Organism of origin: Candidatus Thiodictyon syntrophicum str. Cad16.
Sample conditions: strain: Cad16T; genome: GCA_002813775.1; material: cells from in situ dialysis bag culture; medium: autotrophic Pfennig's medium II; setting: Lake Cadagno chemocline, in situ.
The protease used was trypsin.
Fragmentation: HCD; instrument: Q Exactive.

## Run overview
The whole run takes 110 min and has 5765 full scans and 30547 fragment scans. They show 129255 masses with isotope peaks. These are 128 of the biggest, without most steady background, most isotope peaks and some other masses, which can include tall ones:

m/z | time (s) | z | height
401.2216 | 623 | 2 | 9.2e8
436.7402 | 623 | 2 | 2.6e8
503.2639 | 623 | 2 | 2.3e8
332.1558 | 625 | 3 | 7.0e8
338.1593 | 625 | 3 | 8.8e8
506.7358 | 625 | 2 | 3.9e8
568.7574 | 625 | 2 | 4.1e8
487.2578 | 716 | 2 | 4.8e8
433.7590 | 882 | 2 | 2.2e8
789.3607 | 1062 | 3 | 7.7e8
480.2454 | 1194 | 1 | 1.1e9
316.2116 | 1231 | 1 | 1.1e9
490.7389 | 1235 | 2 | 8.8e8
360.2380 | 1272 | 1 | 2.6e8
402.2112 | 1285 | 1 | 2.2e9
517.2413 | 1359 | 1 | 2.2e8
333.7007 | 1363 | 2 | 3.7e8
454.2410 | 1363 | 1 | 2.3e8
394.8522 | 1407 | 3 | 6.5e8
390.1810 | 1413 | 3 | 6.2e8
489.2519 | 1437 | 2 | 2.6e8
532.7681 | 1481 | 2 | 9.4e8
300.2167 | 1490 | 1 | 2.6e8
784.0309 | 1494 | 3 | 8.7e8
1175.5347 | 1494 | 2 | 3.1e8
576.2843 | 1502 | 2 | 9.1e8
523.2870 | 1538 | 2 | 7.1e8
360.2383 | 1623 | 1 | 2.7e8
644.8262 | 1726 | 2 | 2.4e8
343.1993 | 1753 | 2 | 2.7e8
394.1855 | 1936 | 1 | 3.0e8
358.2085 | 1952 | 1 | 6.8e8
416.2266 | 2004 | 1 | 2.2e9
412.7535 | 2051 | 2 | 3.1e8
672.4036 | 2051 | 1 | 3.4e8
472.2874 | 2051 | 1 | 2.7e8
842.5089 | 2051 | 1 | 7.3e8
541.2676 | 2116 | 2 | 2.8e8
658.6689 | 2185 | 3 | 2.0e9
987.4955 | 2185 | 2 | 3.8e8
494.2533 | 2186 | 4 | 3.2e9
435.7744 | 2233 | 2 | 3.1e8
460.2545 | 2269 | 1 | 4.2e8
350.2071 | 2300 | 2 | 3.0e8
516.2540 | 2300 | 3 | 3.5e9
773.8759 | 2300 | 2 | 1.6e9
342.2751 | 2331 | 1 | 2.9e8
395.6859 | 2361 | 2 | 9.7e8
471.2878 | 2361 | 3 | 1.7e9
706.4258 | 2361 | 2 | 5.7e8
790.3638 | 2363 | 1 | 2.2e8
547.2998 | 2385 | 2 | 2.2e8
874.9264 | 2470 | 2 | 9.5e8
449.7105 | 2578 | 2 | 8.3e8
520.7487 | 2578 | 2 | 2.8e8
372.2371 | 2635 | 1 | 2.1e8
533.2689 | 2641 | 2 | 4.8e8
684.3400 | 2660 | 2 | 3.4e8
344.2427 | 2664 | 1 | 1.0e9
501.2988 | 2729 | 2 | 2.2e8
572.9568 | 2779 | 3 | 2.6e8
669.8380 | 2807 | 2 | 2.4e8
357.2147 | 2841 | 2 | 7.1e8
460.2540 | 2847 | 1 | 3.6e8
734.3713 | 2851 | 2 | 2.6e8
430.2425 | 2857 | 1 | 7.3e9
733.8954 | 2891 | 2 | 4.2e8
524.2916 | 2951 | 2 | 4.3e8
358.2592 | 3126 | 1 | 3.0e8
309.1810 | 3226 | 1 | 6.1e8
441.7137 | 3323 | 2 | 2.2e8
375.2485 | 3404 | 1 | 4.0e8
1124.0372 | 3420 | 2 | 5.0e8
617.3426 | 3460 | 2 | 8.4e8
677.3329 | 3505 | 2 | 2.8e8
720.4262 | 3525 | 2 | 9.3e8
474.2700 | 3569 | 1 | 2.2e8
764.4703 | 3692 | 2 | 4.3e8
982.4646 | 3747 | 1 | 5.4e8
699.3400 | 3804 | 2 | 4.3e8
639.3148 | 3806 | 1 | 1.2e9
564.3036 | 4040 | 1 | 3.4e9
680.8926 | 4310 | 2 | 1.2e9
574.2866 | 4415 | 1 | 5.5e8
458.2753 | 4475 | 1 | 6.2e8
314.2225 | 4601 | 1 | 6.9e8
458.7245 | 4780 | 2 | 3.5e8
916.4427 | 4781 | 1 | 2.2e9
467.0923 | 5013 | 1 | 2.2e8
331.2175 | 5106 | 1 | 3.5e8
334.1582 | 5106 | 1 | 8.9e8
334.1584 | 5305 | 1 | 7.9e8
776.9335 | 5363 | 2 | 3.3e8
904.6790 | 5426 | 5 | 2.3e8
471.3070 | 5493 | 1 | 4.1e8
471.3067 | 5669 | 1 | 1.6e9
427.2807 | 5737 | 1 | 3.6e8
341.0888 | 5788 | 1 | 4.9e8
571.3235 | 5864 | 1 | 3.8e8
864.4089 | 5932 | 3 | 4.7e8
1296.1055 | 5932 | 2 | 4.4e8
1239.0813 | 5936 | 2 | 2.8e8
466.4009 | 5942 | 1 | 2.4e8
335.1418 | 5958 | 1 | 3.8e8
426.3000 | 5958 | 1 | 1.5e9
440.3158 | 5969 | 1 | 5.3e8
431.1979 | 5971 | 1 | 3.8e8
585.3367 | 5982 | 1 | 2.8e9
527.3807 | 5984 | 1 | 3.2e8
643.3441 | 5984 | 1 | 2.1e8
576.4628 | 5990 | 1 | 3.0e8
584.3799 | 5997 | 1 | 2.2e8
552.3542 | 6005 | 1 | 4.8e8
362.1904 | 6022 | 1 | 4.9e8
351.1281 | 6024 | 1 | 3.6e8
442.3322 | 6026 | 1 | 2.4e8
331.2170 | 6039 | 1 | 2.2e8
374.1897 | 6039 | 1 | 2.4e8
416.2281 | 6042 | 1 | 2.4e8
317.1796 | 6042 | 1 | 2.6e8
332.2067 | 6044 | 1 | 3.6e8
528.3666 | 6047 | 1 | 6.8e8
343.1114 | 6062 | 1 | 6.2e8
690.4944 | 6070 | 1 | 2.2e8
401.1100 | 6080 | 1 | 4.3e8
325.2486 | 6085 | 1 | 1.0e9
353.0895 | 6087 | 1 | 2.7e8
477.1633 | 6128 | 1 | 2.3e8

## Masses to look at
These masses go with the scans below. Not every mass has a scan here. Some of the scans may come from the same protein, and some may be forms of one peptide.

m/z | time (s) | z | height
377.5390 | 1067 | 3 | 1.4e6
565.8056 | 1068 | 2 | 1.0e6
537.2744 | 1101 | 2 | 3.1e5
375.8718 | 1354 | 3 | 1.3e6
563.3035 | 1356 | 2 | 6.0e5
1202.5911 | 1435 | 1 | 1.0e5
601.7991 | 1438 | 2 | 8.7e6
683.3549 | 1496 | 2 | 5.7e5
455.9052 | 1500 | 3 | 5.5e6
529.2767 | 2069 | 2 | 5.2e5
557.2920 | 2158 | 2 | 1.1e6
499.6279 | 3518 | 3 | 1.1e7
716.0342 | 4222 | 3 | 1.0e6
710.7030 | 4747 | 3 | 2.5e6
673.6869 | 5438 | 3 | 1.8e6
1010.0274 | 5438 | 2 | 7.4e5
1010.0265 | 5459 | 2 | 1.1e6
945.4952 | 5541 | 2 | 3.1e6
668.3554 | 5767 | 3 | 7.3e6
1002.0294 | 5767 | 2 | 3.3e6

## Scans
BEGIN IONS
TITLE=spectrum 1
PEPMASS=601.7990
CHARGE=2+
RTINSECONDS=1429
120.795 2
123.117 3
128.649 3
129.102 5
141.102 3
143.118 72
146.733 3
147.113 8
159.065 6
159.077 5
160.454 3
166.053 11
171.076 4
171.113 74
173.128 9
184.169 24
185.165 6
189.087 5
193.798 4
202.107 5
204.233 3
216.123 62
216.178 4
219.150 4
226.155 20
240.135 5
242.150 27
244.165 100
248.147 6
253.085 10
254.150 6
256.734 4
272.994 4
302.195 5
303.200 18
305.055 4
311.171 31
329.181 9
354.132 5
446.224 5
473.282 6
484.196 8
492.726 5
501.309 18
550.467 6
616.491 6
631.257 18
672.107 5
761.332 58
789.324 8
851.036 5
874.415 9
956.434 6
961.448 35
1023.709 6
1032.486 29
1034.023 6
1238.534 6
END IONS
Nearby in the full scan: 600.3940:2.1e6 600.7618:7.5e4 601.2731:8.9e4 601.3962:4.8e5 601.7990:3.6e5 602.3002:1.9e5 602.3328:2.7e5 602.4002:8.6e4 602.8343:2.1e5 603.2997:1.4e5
Shortlist:
- AVASIGEESDPK (prob. 99%)
Source protein: AAA family ATPase (THSYN_11765, A0A2K8U7N7, Candidatus Thiodictyon)
Identified fragments: 129.10: y1-H2O, 143.12: a2, 147.11: y1, 159.08: internal AS, 171.11: b2, 226.16: y2-H2O, 242.15: b3, 244.17: y2, 311.17: b4-H2O, 329.18: b4, 446.22: y4, 761.33: y7, 874.42: y8, 961.45: y9, 1032.49: y10

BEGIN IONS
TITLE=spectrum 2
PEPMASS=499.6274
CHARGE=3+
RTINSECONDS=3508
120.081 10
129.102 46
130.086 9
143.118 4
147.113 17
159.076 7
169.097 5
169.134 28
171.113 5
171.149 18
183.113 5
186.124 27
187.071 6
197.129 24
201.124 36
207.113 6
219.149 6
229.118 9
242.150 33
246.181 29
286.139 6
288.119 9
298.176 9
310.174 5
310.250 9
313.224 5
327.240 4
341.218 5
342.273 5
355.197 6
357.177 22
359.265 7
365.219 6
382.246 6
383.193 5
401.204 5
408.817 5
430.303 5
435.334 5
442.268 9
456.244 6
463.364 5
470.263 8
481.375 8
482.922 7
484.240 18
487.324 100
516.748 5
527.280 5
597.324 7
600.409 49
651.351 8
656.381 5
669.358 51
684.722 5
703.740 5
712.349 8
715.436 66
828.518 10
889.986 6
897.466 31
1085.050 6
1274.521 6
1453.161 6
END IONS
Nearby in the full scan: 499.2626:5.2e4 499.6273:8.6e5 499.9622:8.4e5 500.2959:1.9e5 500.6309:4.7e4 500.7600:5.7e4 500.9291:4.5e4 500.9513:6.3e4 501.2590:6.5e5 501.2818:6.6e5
Shortlist:
- GKPVTGEIDIGALVK (prob. 99%)
Source protein: AAA family ATPase (THSYN_11765, A0A2K8U7N7, Candidatus Thiodictyon)
Identified fragments: 129.10: y1-H2O, 130.09: y1-NH3, 143.12: internal IG-CO, 147.11: y1, 159.08: internal TG, 169.10: b2-NH3, 169.13: internal PV-CO, 171.11: internal IG, 183.11: b4-NH3^2+, 186.12: b2, 187.07: internal GE, 197.13: internal PV, 201.12: internal VT, 229.12: internal ID, 242.15: b5^2+, 246.18: y2, 286.14: internal DIG, 288.12: internal TGE, 298.18: internal PVT, 341.22: internal GALV, 355.20: internal PVTG, 357.18: internal DIGA, 359.27: y3, 365.22: b4-NH3, 382.25: b4, 401.20: internal TGEI, 430.30: y4, 484.24: internal PVTGE, 487.32: y5, 597.32: internal PVTGEI, 600.41: y6, 651.35: b7-H2O, 656.38: y13^2+, 669.36: b7, 715.44: y7, 828.52: y8, 897.47: b9

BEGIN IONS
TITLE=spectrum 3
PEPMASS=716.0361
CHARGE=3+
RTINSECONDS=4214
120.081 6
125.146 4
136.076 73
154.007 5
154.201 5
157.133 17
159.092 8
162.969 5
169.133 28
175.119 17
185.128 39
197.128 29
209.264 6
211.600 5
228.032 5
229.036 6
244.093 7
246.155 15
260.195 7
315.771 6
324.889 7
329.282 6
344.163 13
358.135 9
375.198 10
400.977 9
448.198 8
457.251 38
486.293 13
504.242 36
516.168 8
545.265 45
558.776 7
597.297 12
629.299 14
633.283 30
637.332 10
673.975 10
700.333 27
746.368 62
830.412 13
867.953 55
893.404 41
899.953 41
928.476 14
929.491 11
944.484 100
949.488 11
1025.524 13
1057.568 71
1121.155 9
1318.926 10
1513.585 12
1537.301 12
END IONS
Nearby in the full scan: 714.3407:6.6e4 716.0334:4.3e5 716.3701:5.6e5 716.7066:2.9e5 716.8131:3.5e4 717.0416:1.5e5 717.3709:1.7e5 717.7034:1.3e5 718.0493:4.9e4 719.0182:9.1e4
Shortlist:
- LAYPIRDDIPVM(ox)LEEEAR (prob. 99%)
Source protein: UPF0434 protein THSYN_01405 (THSYN_01405, A0A2K8UGA7, Candidatus Thiodictyon)
Identified fragments: 136.08: Imm-Y, 157.13: a2, 169.13: internal PV-CO, 175.12: y1, 185.13: b2, 197.13: internal PV, 246.16: y2, 344.16: internal PVM(ox), 375.20: y3, 457.25: internal IPVM(ox), 504.24: y4, 545.27: y9^2+, 597.30: internal PIRDD, 633.28: y5, 746.37: y6, 867.95: y15-CH4SO^2+, 893.40: y7, 899.95: y15^2+, 928.48: y8-CH4SO, 944.48: b8, 1025.52: y9-CH4SO, 1057.57: b9

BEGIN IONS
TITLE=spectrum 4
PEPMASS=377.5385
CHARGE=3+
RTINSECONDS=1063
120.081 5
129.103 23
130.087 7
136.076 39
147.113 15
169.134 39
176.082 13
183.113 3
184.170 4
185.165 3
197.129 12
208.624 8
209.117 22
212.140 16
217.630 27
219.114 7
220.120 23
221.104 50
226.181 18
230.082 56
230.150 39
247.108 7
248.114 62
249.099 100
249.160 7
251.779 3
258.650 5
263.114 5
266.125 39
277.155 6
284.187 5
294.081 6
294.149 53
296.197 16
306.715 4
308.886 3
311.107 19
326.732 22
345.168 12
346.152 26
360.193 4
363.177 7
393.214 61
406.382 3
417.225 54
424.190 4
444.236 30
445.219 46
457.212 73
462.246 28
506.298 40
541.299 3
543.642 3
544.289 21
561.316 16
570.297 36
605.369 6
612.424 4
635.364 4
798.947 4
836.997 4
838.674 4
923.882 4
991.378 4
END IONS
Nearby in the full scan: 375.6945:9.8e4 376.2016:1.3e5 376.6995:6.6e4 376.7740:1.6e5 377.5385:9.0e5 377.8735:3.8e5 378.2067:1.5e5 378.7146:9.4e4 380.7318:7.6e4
Shortlist:
- QHPVVIYM(ox)K (prob. 99%)
Source protein: Glutaredoxin (THSYN_22745, A0A2K8UD24, Candidatus Thiodictyon)
Identified fragments: 129.10: y1-H2O, 130.09: y1-NH3, 136.08: Imm-Y, 147.11: y1, 169.13: internal PV-CO, 197.13: internal PV, 230.15: y2-CH4SO, 248.11: b2-H2O, 249.10: b2-NH3, 249.16: internal IY-CO, 266.13: b2, 277.16: internal IY, 294.15: y2, 296.20: internal PVV, 311.11: internal YM(ox), 345.17: b3-H2O, 346.15: b3-NH3, 363.18: b3, 393.21: y3-CH4SO, 424.19: internal IYM(ox), 444.24: b4-H2O, 445.22: b4-NH3, 457.21: y3, 462.25: b4, 506.30: y4-CH4SO, 544.29: b5-NH3, 561.32: b5, 570.30: y4, 605.37: y5-CH4SO

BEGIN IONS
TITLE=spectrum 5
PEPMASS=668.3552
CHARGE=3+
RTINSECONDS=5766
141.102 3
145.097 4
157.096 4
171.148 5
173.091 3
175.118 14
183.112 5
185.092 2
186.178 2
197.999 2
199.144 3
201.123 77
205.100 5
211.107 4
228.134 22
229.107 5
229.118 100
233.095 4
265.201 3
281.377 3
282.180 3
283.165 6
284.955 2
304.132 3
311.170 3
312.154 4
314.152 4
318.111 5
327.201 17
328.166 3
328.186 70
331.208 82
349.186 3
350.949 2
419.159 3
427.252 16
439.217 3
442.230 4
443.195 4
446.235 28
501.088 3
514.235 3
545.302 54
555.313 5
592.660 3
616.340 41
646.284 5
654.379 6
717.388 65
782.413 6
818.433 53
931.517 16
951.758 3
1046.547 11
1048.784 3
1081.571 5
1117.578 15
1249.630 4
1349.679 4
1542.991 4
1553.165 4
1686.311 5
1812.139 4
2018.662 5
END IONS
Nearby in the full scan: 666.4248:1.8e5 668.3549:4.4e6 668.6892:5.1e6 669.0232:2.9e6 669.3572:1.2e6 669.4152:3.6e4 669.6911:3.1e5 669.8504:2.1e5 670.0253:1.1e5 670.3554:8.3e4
Shortlist:
- DLVVQVTMADLTTAVDGVR (prob. 99%)
Source protein: AAA family ATPase (THSYN_11765, A0A2K8U7N7, Candidatus Thiodictyon)
Identified fragments: 145.10: internal TA-CO, 157.10: internal GV, 171.15: internal VV-CO, 173.09: internal TA, 175.12: y1, 199.14: internal VV, 201.12: a2, 205.10: internal TM-CO, 211.11: b2-H2O, 228.13: internal VQ, 229.12: b2, 233.10: internal TM, 304.13: internal TMA, 318.11: internal MAD, 327.20: internal VVQ, 328.19: b3, 331.21: y3, 419.16: internal TMAD, 427.25: b4, 446.24: y4, 545.30: y5, 555.31: b5, 616.34: y6, 654.38: b6, 717.39: y7, 818.43: y8, 931.52: y9, 1046.55: y10, 1117.58: y11, 1349.68: y13

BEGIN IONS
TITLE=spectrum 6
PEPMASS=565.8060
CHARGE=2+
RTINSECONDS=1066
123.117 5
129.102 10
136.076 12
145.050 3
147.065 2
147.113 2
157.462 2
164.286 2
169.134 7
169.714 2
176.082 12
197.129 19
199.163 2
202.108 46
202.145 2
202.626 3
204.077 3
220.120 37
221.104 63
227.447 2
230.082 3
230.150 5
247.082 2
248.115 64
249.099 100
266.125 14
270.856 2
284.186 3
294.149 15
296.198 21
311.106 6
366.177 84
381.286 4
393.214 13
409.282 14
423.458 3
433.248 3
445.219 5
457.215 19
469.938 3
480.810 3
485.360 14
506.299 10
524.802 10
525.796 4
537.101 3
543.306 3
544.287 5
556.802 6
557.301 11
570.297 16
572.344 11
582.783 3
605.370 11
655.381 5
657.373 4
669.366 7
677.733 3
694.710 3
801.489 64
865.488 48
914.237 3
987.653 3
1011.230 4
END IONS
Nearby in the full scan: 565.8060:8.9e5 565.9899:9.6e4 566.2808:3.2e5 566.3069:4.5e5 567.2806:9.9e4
The same neutral mass as scan 4, in a different charge state and at about the same time. The peaks in common include scan 4's b2, y1, y2, y3 and y4.
Shortlist:
- QHPVVIYM(ox)K (prob. 99%)
Source protein: Glutaredoxin (THSYN_22745, A0A2K8UD24, Candidatus Thiodictyon)
Identified fragments: 129.10: y1-H2O, 136.08: Imm-Y, 147.11: y1, 230.15: y2-CH4SO, 248.12: b2-H2O, 249.10: b2-NH3, 266.13: b2, 294.15: y2, 296.20: internal PVV, 393.21: y3-CH4SO, 409.28: internal PVVI, 433.25: y7^2+, 445.22: b4-NH3, 457.22: y3, 506.30: y4-CH4SO, 543.31: b5-H2O, 544.29: b5-NH3, 556.80: parent-H2O^2+, 570.30: y4, 572.34: internal PVVIY, 605.37: y5-CH4SO, 657.37: b6-NH3, 669.37: y5, 801.49: y7-CH4SO, 865.49: y7

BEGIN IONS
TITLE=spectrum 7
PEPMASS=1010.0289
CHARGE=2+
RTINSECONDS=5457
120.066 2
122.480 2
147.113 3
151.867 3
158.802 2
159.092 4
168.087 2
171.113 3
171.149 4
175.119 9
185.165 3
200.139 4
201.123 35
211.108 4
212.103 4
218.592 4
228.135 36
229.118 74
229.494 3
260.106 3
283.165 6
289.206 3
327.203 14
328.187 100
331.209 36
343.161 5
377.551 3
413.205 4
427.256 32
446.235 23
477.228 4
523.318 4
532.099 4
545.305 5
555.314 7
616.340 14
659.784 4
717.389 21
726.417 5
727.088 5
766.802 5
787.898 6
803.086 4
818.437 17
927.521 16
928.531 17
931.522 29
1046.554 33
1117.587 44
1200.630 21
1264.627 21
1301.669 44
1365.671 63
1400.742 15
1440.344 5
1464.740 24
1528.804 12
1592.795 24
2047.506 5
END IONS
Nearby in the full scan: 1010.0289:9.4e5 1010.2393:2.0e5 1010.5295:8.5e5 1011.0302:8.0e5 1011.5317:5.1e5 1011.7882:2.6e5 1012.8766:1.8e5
Against scan 5, the neutral mass is about 16.00 Da heavier. The peaks in common include that scan's y4, y5, y6, y7, y8, y9, y10 and y11. Moved by the same mass: scan 5's y13 to 1365.67.
Shortlist:
- DLVVQVTM(ox)ADLTTAVDGVR (prob. 99%)
Source protein: AAA family ATPase (THSYN_11765, A0A2K8U7N7, Candidatus Thiodictyon)
Identified fragments: 171.11: internal AV, 175.12: y1, 200.14: internal VQ-CO, 201.12: a2, 211.11: b2-H2O, 228.14: internal VQ, 229.12: b2, 327.20: internal VVQ, 328.19: b3, 331.21: y3, 343.16: internal AVDG, 427.26: b4, 446.24: y4, 545.31: y5, 555.31: b5, 616.34: y6, 717.39: y7, 787.90: y15-H2O^2+, 818.44: y8, 931.52: y9, 1046.55: y10, 1117.59: y11, 1200.63: y12-CH4SO, 1264.63: y12, 1301.67: y13-CH4SO, 1365.67: y13, 1400.74: y14-CH4SO, 1464.74: y14, 1528.80: y15-CH4SO, 1592.80: y15

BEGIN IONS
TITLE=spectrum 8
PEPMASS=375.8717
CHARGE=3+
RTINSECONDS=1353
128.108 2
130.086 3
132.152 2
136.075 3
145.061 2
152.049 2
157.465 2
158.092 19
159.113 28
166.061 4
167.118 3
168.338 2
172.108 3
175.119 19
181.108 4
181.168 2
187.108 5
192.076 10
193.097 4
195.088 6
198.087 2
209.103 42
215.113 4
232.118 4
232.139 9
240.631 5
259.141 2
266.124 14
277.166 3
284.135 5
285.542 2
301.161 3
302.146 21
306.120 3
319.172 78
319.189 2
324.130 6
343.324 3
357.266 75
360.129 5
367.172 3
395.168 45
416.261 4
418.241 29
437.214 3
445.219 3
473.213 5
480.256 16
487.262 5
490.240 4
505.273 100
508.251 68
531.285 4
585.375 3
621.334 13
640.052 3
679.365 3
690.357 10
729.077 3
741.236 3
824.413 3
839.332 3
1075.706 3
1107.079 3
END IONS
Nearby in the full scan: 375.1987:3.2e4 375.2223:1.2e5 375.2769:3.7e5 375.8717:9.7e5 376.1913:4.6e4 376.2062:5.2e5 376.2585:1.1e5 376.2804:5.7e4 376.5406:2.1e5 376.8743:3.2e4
Shortlist:
- AHGELISVSGR (prob. 99%)
Source protein: UPF0434 protein THSYN_01405 (THSYN_01405, A0A2K8UGA7, Candidatus Thiodictyon)
Identified fragments: 145.06: internal SG, 158.09: y1-NH3, 159.11: internal SV-CO, 175.12: y1, 181.11: a2, 187.11: internal SV, 195.09: internal HG, 198.09: b4^2+, 209.10: b2, 215.11: y2-NH3, 232.14: y2, 266.12: b3, 301.16: y3-H2O, 302.15: y3-NH3, 306.12: internal HGE-H2O, 319.17: y3, 324.13: internal HGE, 367.17: a4, 395.17: b4, 418.24: y4, 437.21: internal HGEL, 480.26: a5, 487.26: y5-H2O, 490.24: b5-H2O, 505.27: y5, 508.25: b5, 621.33: b6, 690.36: b7-H2O

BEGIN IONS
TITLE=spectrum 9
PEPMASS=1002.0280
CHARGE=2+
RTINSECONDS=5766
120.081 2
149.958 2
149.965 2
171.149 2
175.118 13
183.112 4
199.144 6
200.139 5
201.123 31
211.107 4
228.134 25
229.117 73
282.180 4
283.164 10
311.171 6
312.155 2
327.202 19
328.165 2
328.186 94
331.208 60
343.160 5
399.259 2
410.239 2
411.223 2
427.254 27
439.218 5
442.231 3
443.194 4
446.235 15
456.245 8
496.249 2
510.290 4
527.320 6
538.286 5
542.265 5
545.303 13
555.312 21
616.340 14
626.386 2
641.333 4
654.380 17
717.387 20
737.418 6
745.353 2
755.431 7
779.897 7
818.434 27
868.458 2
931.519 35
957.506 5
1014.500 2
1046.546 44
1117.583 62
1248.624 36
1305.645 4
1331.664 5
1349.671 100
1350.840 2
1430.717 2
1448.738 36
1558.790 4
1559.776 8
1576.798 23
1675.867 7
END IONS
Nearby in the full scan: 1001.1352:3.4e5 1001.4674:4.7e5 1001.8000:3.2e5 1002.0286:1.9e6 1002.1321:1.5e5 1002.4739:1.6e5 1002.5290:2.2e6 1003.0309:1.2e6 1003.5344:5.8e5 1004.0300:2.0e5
The same neutral mass as scan 5, at another charge and at about the same time. Shared peaks include that scan's y5, y6, y7, y8, y9, y10, y11 and y13.
Shortlist:
- DLVVQVTMADLTTAVDGVR (prob. 99%)
Source protein: AAA family ATPase (THSYN_11765, A0A2K8U7N7, Candidatus Thiodictyon)
Identified fragments: 171.15: internal VV-CO, 175.12: y1, 199.14: internal VV, 200.14: internal VQ-CO, 201.12: a2, 211.11: b2-H2O, 228.13: internal VQ, 229.12: b2, 327.20: internal VVQ, 328.19: b3, 331.21: y3, 343.16: internal AVDG, 399.26: a4, 427.25: b4, 446.24: y4, 527.32: a5, 538.29: b5-NH3, 545.30: y5, 555.31: b5, 616.34: y6, 626.39: a6, 654.38: b6, 717.39: y7, 737.42: b7-H2O, 755.43: b7, 779.90: y15-H2O^2+, 818.43: y8, 868.46: b8-H2O, 931.52: y9, 957.51: b9, 1046.55: y10, 1117.58: y11, 1248.62: y12, 1331.66: y13-H2O, 1349.67: y13, 1430.72: y14-H2O, 1448.74: y14, 1558.79: y15-H2O, 1559.78: y15-NH3, 1576.80: y15, 1675.87: y16

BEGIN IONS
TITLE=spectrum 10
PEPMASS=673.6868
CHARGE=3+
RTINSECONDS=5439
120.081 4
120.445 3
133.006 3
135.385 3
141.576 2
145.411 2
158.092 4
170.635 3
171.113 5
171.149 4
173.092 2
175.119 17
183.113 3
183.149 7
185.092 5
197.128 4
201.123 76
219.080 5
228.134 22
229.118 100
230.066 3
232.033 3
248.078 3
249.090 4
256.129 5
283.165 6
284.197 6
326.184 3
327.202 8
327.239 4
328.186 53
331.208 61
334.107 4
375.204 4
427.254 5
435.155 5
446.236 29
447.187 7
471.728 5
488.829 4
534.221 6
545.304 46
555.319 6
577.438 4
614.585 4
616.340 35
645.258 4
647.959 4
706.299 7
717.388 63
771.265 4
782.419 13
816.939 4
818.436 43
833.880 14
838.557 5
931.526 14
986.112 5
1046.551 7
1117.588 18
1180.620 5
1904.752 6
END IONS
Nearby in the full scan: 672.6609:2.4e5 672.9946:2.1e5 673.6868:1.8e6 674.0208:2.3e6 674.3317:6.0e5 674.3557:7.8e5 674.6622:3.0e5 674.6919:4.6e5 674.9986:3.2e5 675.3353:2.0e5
The same neutral mass as scan 7, in a different charge state and at about the same time. Recurring here: that scan's y4, y5, y6, y7, y8, y9, y10 and y11.
Shortlist:
- DLVVQVTM(ox)ADLTTAVDGVR (prob. 99%)
Source protein: AAA family ATPase (THSYN_11765, A0A2K8U7N7, Candidatus Thiodictyon)
Identified fragments: 158.09: y1-NH3, 171.11: internal AV, 173.09: internal TA, 175.12: y1, 201.12: a2, 219.08: internal M(ox)A, 228.13: internal VQ, 229.12: b2, 249.09: internal TM(ox), 327.20: internal VVQ, 328.19: b3, 331.21: y3, 334.11: internal M(ox)AD, 427.25: b4, 435.16: internal TM(ox)AD, 446.24: y4, 545.30: y5, 555.32: b5, 616.34: y6, 717.39: y7, 818.44: y8, 931.53: y9, 1046.55: y10, 1117.59: y11

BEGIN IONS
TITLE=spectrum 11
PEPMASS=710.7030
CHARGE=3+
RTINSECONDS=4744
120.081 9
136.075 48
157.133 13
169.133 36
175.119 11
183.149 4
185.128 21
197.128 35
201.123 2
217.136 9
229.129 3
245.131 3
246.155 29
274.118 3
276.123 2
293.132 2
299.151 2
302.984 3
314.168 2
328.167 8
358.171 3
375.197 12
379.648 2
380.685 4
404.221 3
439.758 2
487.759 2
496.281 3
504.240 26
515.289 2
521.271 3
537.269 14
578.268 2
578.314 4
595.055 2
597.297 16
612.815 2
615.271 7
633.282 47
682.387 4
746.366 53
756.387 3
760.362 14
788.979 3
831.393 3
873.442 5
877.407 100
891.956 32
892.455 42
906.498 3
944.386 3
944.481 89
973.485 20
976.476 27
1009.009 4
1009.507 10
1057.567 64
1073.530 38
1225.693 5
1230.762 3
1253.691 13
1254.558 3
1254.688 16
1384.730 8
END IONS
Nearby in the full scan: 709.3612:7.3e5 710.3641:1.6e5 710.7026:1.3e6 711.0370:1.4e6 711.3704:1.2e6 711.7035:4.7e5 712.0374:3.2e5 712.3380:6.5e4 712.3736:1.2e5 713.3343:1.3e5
Against scan 3, this peptide measures about 16.00 Da lighter. Recurring here: scan 3's b8, b9, y1, y2, y3, y4, y5 and y6. Shifted by that mass, divided by the ion's charge: scan 3's y7 to 877.41, y9^2+ to 537.27, y15^2+ to 891.96.
Shortlist:
- LAYPIRDDIPVMLEEEAR (prob. 99%)
Source protein: UPF0434 protein THSYN_01405 (THSYN_01405, A0A2K8UGA7, Candidatus Thiodictyon)
Identified fragments: 136.08: Imm-Y, 157.13: a2, 169.13: internal PV-CO, 175.12: y1, 185.13: b2, 197.13: internal PV, 217.14: internal ML-CO, 229.13: y2-NH3, 245.13: internal ML, 246.16: y2, 328.17: internal PVM, 358.17: y3-NH3, 375.20: y3, 504.24: y4, 537.27: y9^2+, 597.30: internal PIRDD, 615.27: y5-H2O, 633.28: y5, 746.37: y6, 877.41: y7, 891.96: y15^2+, 892.46: y15^2+ isotope, 944.48: b8, 973.49: y16^2+, 976.48: y8, 1009.01: y17^2+, 1057.57: b9, 1073.53: y9, 1225.69: a11, 1253.69: b11, 1254.69: b11 isotope, 1384.73: b12

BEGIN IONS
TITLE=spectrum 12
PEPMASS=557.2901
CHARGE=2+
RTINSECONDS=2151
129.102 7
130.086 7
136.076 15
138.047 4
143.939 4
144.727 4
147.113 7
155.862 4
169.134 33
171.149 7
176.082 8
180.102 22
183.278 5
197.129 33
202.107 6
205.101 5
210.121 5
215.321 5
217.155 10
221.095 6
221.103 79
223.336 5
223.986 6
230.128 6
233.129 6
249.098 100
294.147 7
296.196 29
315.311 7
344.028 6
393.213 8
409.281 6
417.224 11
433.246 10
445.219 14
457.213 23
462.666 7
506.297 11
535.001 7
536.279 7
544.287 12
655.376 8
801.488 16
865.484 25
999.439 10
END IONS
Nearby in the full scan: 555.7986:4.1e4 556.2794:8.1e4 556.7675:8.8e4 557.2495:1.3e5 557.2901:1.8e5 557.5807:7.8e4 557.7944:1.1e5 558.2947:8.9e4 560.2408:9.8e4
Relative to scan 4, the neutral mass is about 17.03 Da lighter. Shared peaks include that scan's y1, y2 and y3. Moved by the same mass: that scan's b2 to 249.10, b4 to 445.22, b5 to 544.29.
Shortlist:
- (pyro)-QHPVVIYM(ox)K (prob. 99%)
Source protein: Glutaredoxin (THSYN_22745, A0A2K8UD24, Candidatus Thiodictyon)
Identified fragments: 129.10: y1-H2O, 130.09: y1-NH3, 136.08: Imm-Y, 147.11: y1, 169.13: internal PV-CO, 197.13: internal PV, 221.10: a2, 249.10: b2, 294.15: y2, 296.20: internal PVV, 393.21: y3-CH4SO, 409.28: internal PVVI, 417.22: a4, 433.25: y7^2+, 445.22: b4, 457.21: y3, 506.30: y4-CH4SO, 544.29: b5, 801.49: y7-CH4SO, 865.48: y7

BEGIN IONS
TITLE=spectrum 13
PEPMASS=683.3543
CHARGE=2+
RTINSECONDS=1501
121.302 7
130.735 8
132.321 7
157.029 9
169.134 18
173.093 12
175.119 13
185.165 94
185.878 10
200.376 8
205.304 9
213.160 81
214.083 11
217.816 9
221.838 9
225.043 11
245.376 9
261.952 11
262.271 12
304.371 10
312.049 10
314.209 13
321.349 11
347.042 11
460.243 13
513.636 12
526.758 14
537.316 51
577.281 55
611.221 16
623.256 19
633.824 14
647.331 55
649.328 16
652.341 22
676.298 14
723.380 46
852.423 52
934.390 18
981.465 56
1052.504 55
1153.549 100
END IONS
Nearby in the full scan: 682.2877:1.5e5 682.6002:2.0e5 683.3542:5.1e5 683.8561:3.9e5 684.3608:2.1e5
Shortlist:
- VLTAEEADAYRK (prob. 99%)
Source protein: UPF0434 protein THSYN_01405 (THSYN_01405, A0A2K8UGA7, Candidatus Thiodictyon)
Identified fragments: 173.09: internal TA, 185.17: a2, 213.16: b2, 314.21: b3, 526.76: y9^2+, 537.32: y4, 577.28: y10^2+, 633.82: y11^2+, 652.34: y5, 723.38: y6, 852.42: y7, 981.47: y8, 1052.50: y9, 1153.55: y10

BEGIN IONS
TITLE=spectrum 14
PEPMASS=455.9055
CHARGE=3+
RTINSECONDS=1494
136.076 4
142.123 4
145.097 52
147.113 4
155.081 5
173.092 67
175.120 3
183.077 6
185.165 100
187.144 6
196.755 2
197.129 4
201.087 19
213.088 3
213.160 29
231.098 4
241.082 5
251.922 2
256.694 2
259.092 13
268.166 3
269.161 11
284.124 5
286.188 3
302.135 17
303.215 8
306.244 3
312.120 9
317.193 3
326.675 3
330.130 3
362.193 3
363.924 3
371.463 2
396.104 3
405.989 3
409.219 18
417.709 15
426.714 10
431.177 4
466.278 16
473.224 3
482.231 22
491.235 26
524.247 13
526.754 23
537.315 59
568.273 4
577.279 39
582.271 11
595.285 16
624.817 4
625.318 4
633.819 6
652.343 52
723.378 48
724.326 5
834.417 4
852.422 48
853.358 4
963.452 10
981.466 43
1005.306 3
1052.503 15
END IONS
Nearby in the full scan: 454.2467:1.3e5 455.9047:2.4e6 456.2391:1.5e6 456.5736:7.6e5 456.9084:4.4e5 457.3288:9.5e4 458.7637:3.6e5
Same neutral mass as scan 13, at another charge and at about the same time. The peaks in common include that scan's y5, y6, y7, y8, y9, y9^2+, y10^2+ and y11^2+.
Shortlist:
- VLTAEEADAYRK (prob. 99%)
Source protein: UPF0434 protein THSYN_01405 (THSYN_01405, A0A2K8UGA7, Candidatus Thiodictyon)
Identified fragments: 136.08: Imm-Y, 145.10: internal TA-CO, 147.11: y1, 155.08: internal TA-H2O, 173.09: internal TA, 183.08: internal AE-H2O, 185.17: a2, 201.09: internal AE, 213.16: b2, 231.10: internal EE-CO, 241.08: internal EE-H2O, 259.09: internal EE, 269.16: y4^2+, 284.12: internal TAE-H2O, 286.19: y2-NH3, 302.14: internal TAE, 303.22: y2, 312.12: internal AEE-H2O, 326.68: y5^2+, 330.13: internal AEE, 362.19: y6^2+, 417.71: y7-H2O^2+, 426.71: y7^2+, 431.18: internal TAEE, 466.28: y3, 482.23: y8-H2O^2+, 491.24: y8^2+, 526.75: y9^2+, 537.32: y4, 568.27: y10-H2O^2+, 577.28: y10^2+, 624.82: y11-H2O^2+, 625.32: b6-H2O, 633.82: y11^2+, 652.34: y5, 723.38: y6, 834.42: y7-H2O, 852.42: y7, 963.45: y8-H2O, 981.47: y8, 1052.50: y9

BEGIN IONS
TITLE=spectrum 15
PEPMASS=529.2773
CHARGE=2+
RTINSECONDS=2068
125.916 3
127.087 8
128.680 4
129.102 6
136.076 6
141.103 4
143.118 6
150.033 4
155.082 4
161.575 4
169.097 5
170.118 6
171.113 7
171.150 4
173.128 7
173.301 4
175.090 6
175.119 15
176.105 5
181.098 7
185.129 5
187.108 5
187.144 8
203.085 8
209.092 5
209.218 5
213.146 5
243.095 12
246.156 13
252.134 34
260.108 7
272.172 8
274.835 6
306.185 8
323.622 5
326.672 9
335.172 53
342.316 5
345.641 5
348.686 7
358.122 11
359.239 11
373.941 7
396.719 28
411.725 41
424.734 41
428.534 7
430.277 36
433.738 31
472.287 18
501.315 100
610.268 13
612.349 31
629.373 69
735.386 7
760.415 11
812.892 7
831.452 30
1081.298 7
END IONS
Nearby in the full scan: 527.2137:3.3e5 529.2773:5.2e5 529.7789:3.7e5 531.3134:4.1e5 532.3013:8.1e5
Shortlist:
- EPAMQAALAR (prob. 99%)
Source protein: THIF-type NAD/FAD binding fold domain-containing protein (THSYN_08165, A0A2K8U5R0, Candidatus Thiodictyon)
Identified fragments: 175.12: y1, 209.09: b2-H2O, 246.16: y2, 359.24: y3, 430.28: y4, 501.32: y5, 610.27: b6-H2O, 612.35: y6-NH3, 629.37: y6, 760.42: y7, 831.45: y8

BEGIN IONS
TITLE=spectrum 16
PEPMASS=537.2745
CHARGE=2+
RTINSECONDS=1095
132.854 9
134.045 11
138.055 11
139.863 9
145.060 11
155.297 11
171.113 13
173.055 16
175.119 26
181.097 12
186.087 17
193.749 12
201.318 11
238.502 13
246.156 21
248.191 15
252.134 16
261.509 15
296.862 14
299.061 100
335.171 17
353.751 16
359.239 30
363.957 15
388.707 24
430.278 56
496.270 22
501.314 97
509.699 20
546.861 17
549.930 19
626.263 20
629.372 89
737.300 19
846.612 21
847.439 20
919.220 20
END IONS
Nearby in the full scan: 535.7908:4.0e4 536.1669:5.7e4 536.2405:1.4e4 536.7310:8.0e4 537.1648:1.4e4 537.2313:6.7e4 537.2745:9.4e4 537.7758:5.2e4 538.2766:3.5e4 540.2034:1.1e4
Against scan 15, this peptide measures about 15.99 Da heavier. Shared peaks include scan 15's y1, y2, y3, y4, y5 and y6. Moved by the same mass: scan 15's y8 to 847.44.
Shortlist:
- EPAM(ox)QAALAR (prob. 99%)
Source protein: THIF-type NAD/FAD binding fold domain-containing protein (THSYN_08165, A0A2K8U5R0, Candidatus Thiodictyon)
Identified fragments: 175.12: y1, 246.16: y2, 359.24: y3, 388.71: y7^2+, 430.28: y4, 501.31: y5, 626.26: b6-H2O, 629.37: y6, 847.44: y8

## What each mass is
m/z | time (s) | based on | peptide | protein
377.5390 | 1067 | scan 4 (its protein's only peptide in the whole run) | QHPVVIYM(ox)K | Glutaredoxin (A0A2K8UD24) (rests on one peptide)
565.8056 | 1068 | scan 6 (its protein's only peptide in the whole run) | QHPVVIYM(ox)K | Glutaredoxin (A0A2K8UD24) (rests on one peptide)
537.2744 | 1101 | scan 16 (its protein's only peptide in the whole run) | EPAM(ox)QAALAR | THIF-type NAD/FAD binding fold domain-containing protein (A0A2K8U5R0) (rests on one peptide)
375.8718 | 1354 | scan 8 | AHGELISVSGR | UPF0434 protein THSYN_01405 (A0A2K8UGA7)
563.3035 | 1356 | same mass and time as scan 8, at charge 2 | AHGELISVSGR | UPF0434 protein THSYN_01405 (A0A2K8UGA7)
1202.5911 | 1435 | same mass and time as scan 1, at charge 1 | AVASIGEESDPK | AAA family ATPase (A0A2K8U7N7)
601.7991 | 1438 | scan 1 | AVASIGEESDPK | AAA family ATPase (A0A2K8U7N7)
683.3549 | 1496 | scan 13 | VLTAEEADAYRK | UPF0434 protein THSYN_01405 (A0A2K8UGA7)
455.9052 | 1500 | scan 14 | VLTAEEADAYRK | UPF0434 protein THSYN_01405 (A0A2K8UGA7)
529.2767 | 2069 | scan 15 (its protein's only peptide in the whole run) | EPAMQAALAR | THIF-type NAD/FAD binding fold domain-containing protein (A0A2K8U5R0) (rests on one peptide)
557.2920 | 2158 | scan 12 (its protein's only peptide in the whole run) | (pyro)-QHPVVIYM(ox)K | Glutaredoxin (A0A2K8UD24) (rests on one peptide)
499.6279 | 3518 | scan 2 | GKPVTGEIDIGALVK | AAA family ATPase (A0A2K8U7N7)
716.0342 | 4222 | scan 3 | LAYPIRDDIPVM(ox)LEEEAR | UPF0434 protein THSYN_01405 (A0A2K8UGA7)
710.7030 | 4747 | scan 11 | LAYPIRDDIPVMLEEEAR | UPF0434 protein THSYN_01405 (A0A2K8UGA7)
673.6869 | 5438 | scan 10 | DLVVQVTM(ox)ADLTTAVDGVR | AAA family ATPase (A0A2K8U7N7)
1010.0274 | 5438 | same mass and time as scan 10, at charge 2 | DLVVQVTM(ox)ADLTTAVDGVR | AAA family ATPase (A0A2K8U7N7)
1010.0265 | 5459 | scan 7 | DLVVQVTM(ox)ADLTTAVDGVR | AAA family ATPase (A0A2K8U7N7)
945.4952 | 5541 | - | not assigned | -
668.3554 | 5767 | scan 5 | DLVVQVTMADLTTAVDGVR | AAA family ATPase (A0A2K8U7N7)
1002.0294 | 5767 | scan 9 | DLVVQVTMADLTTAVDGVR | AAA family ATPase (A0A2K8U7N7)

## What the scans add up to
- Scans 1, 2, 5, 7, 9 and 10: 3 peptides of AAA family ATPase (THSYN_11765, A0A2K8U7N7, Candidatus Thiodictyon). These scans cover residues 642-656 and 681-711 of its 713 residues.
- Scans 3, 8, 11, 13 and 14: 3 peptides of UPF0434 protein THSYN_01405 (THSYN_01405, A0A2K8UGA7, Candidatus Thiodictyon). These scans cover residues 23-63 of its 69 residues.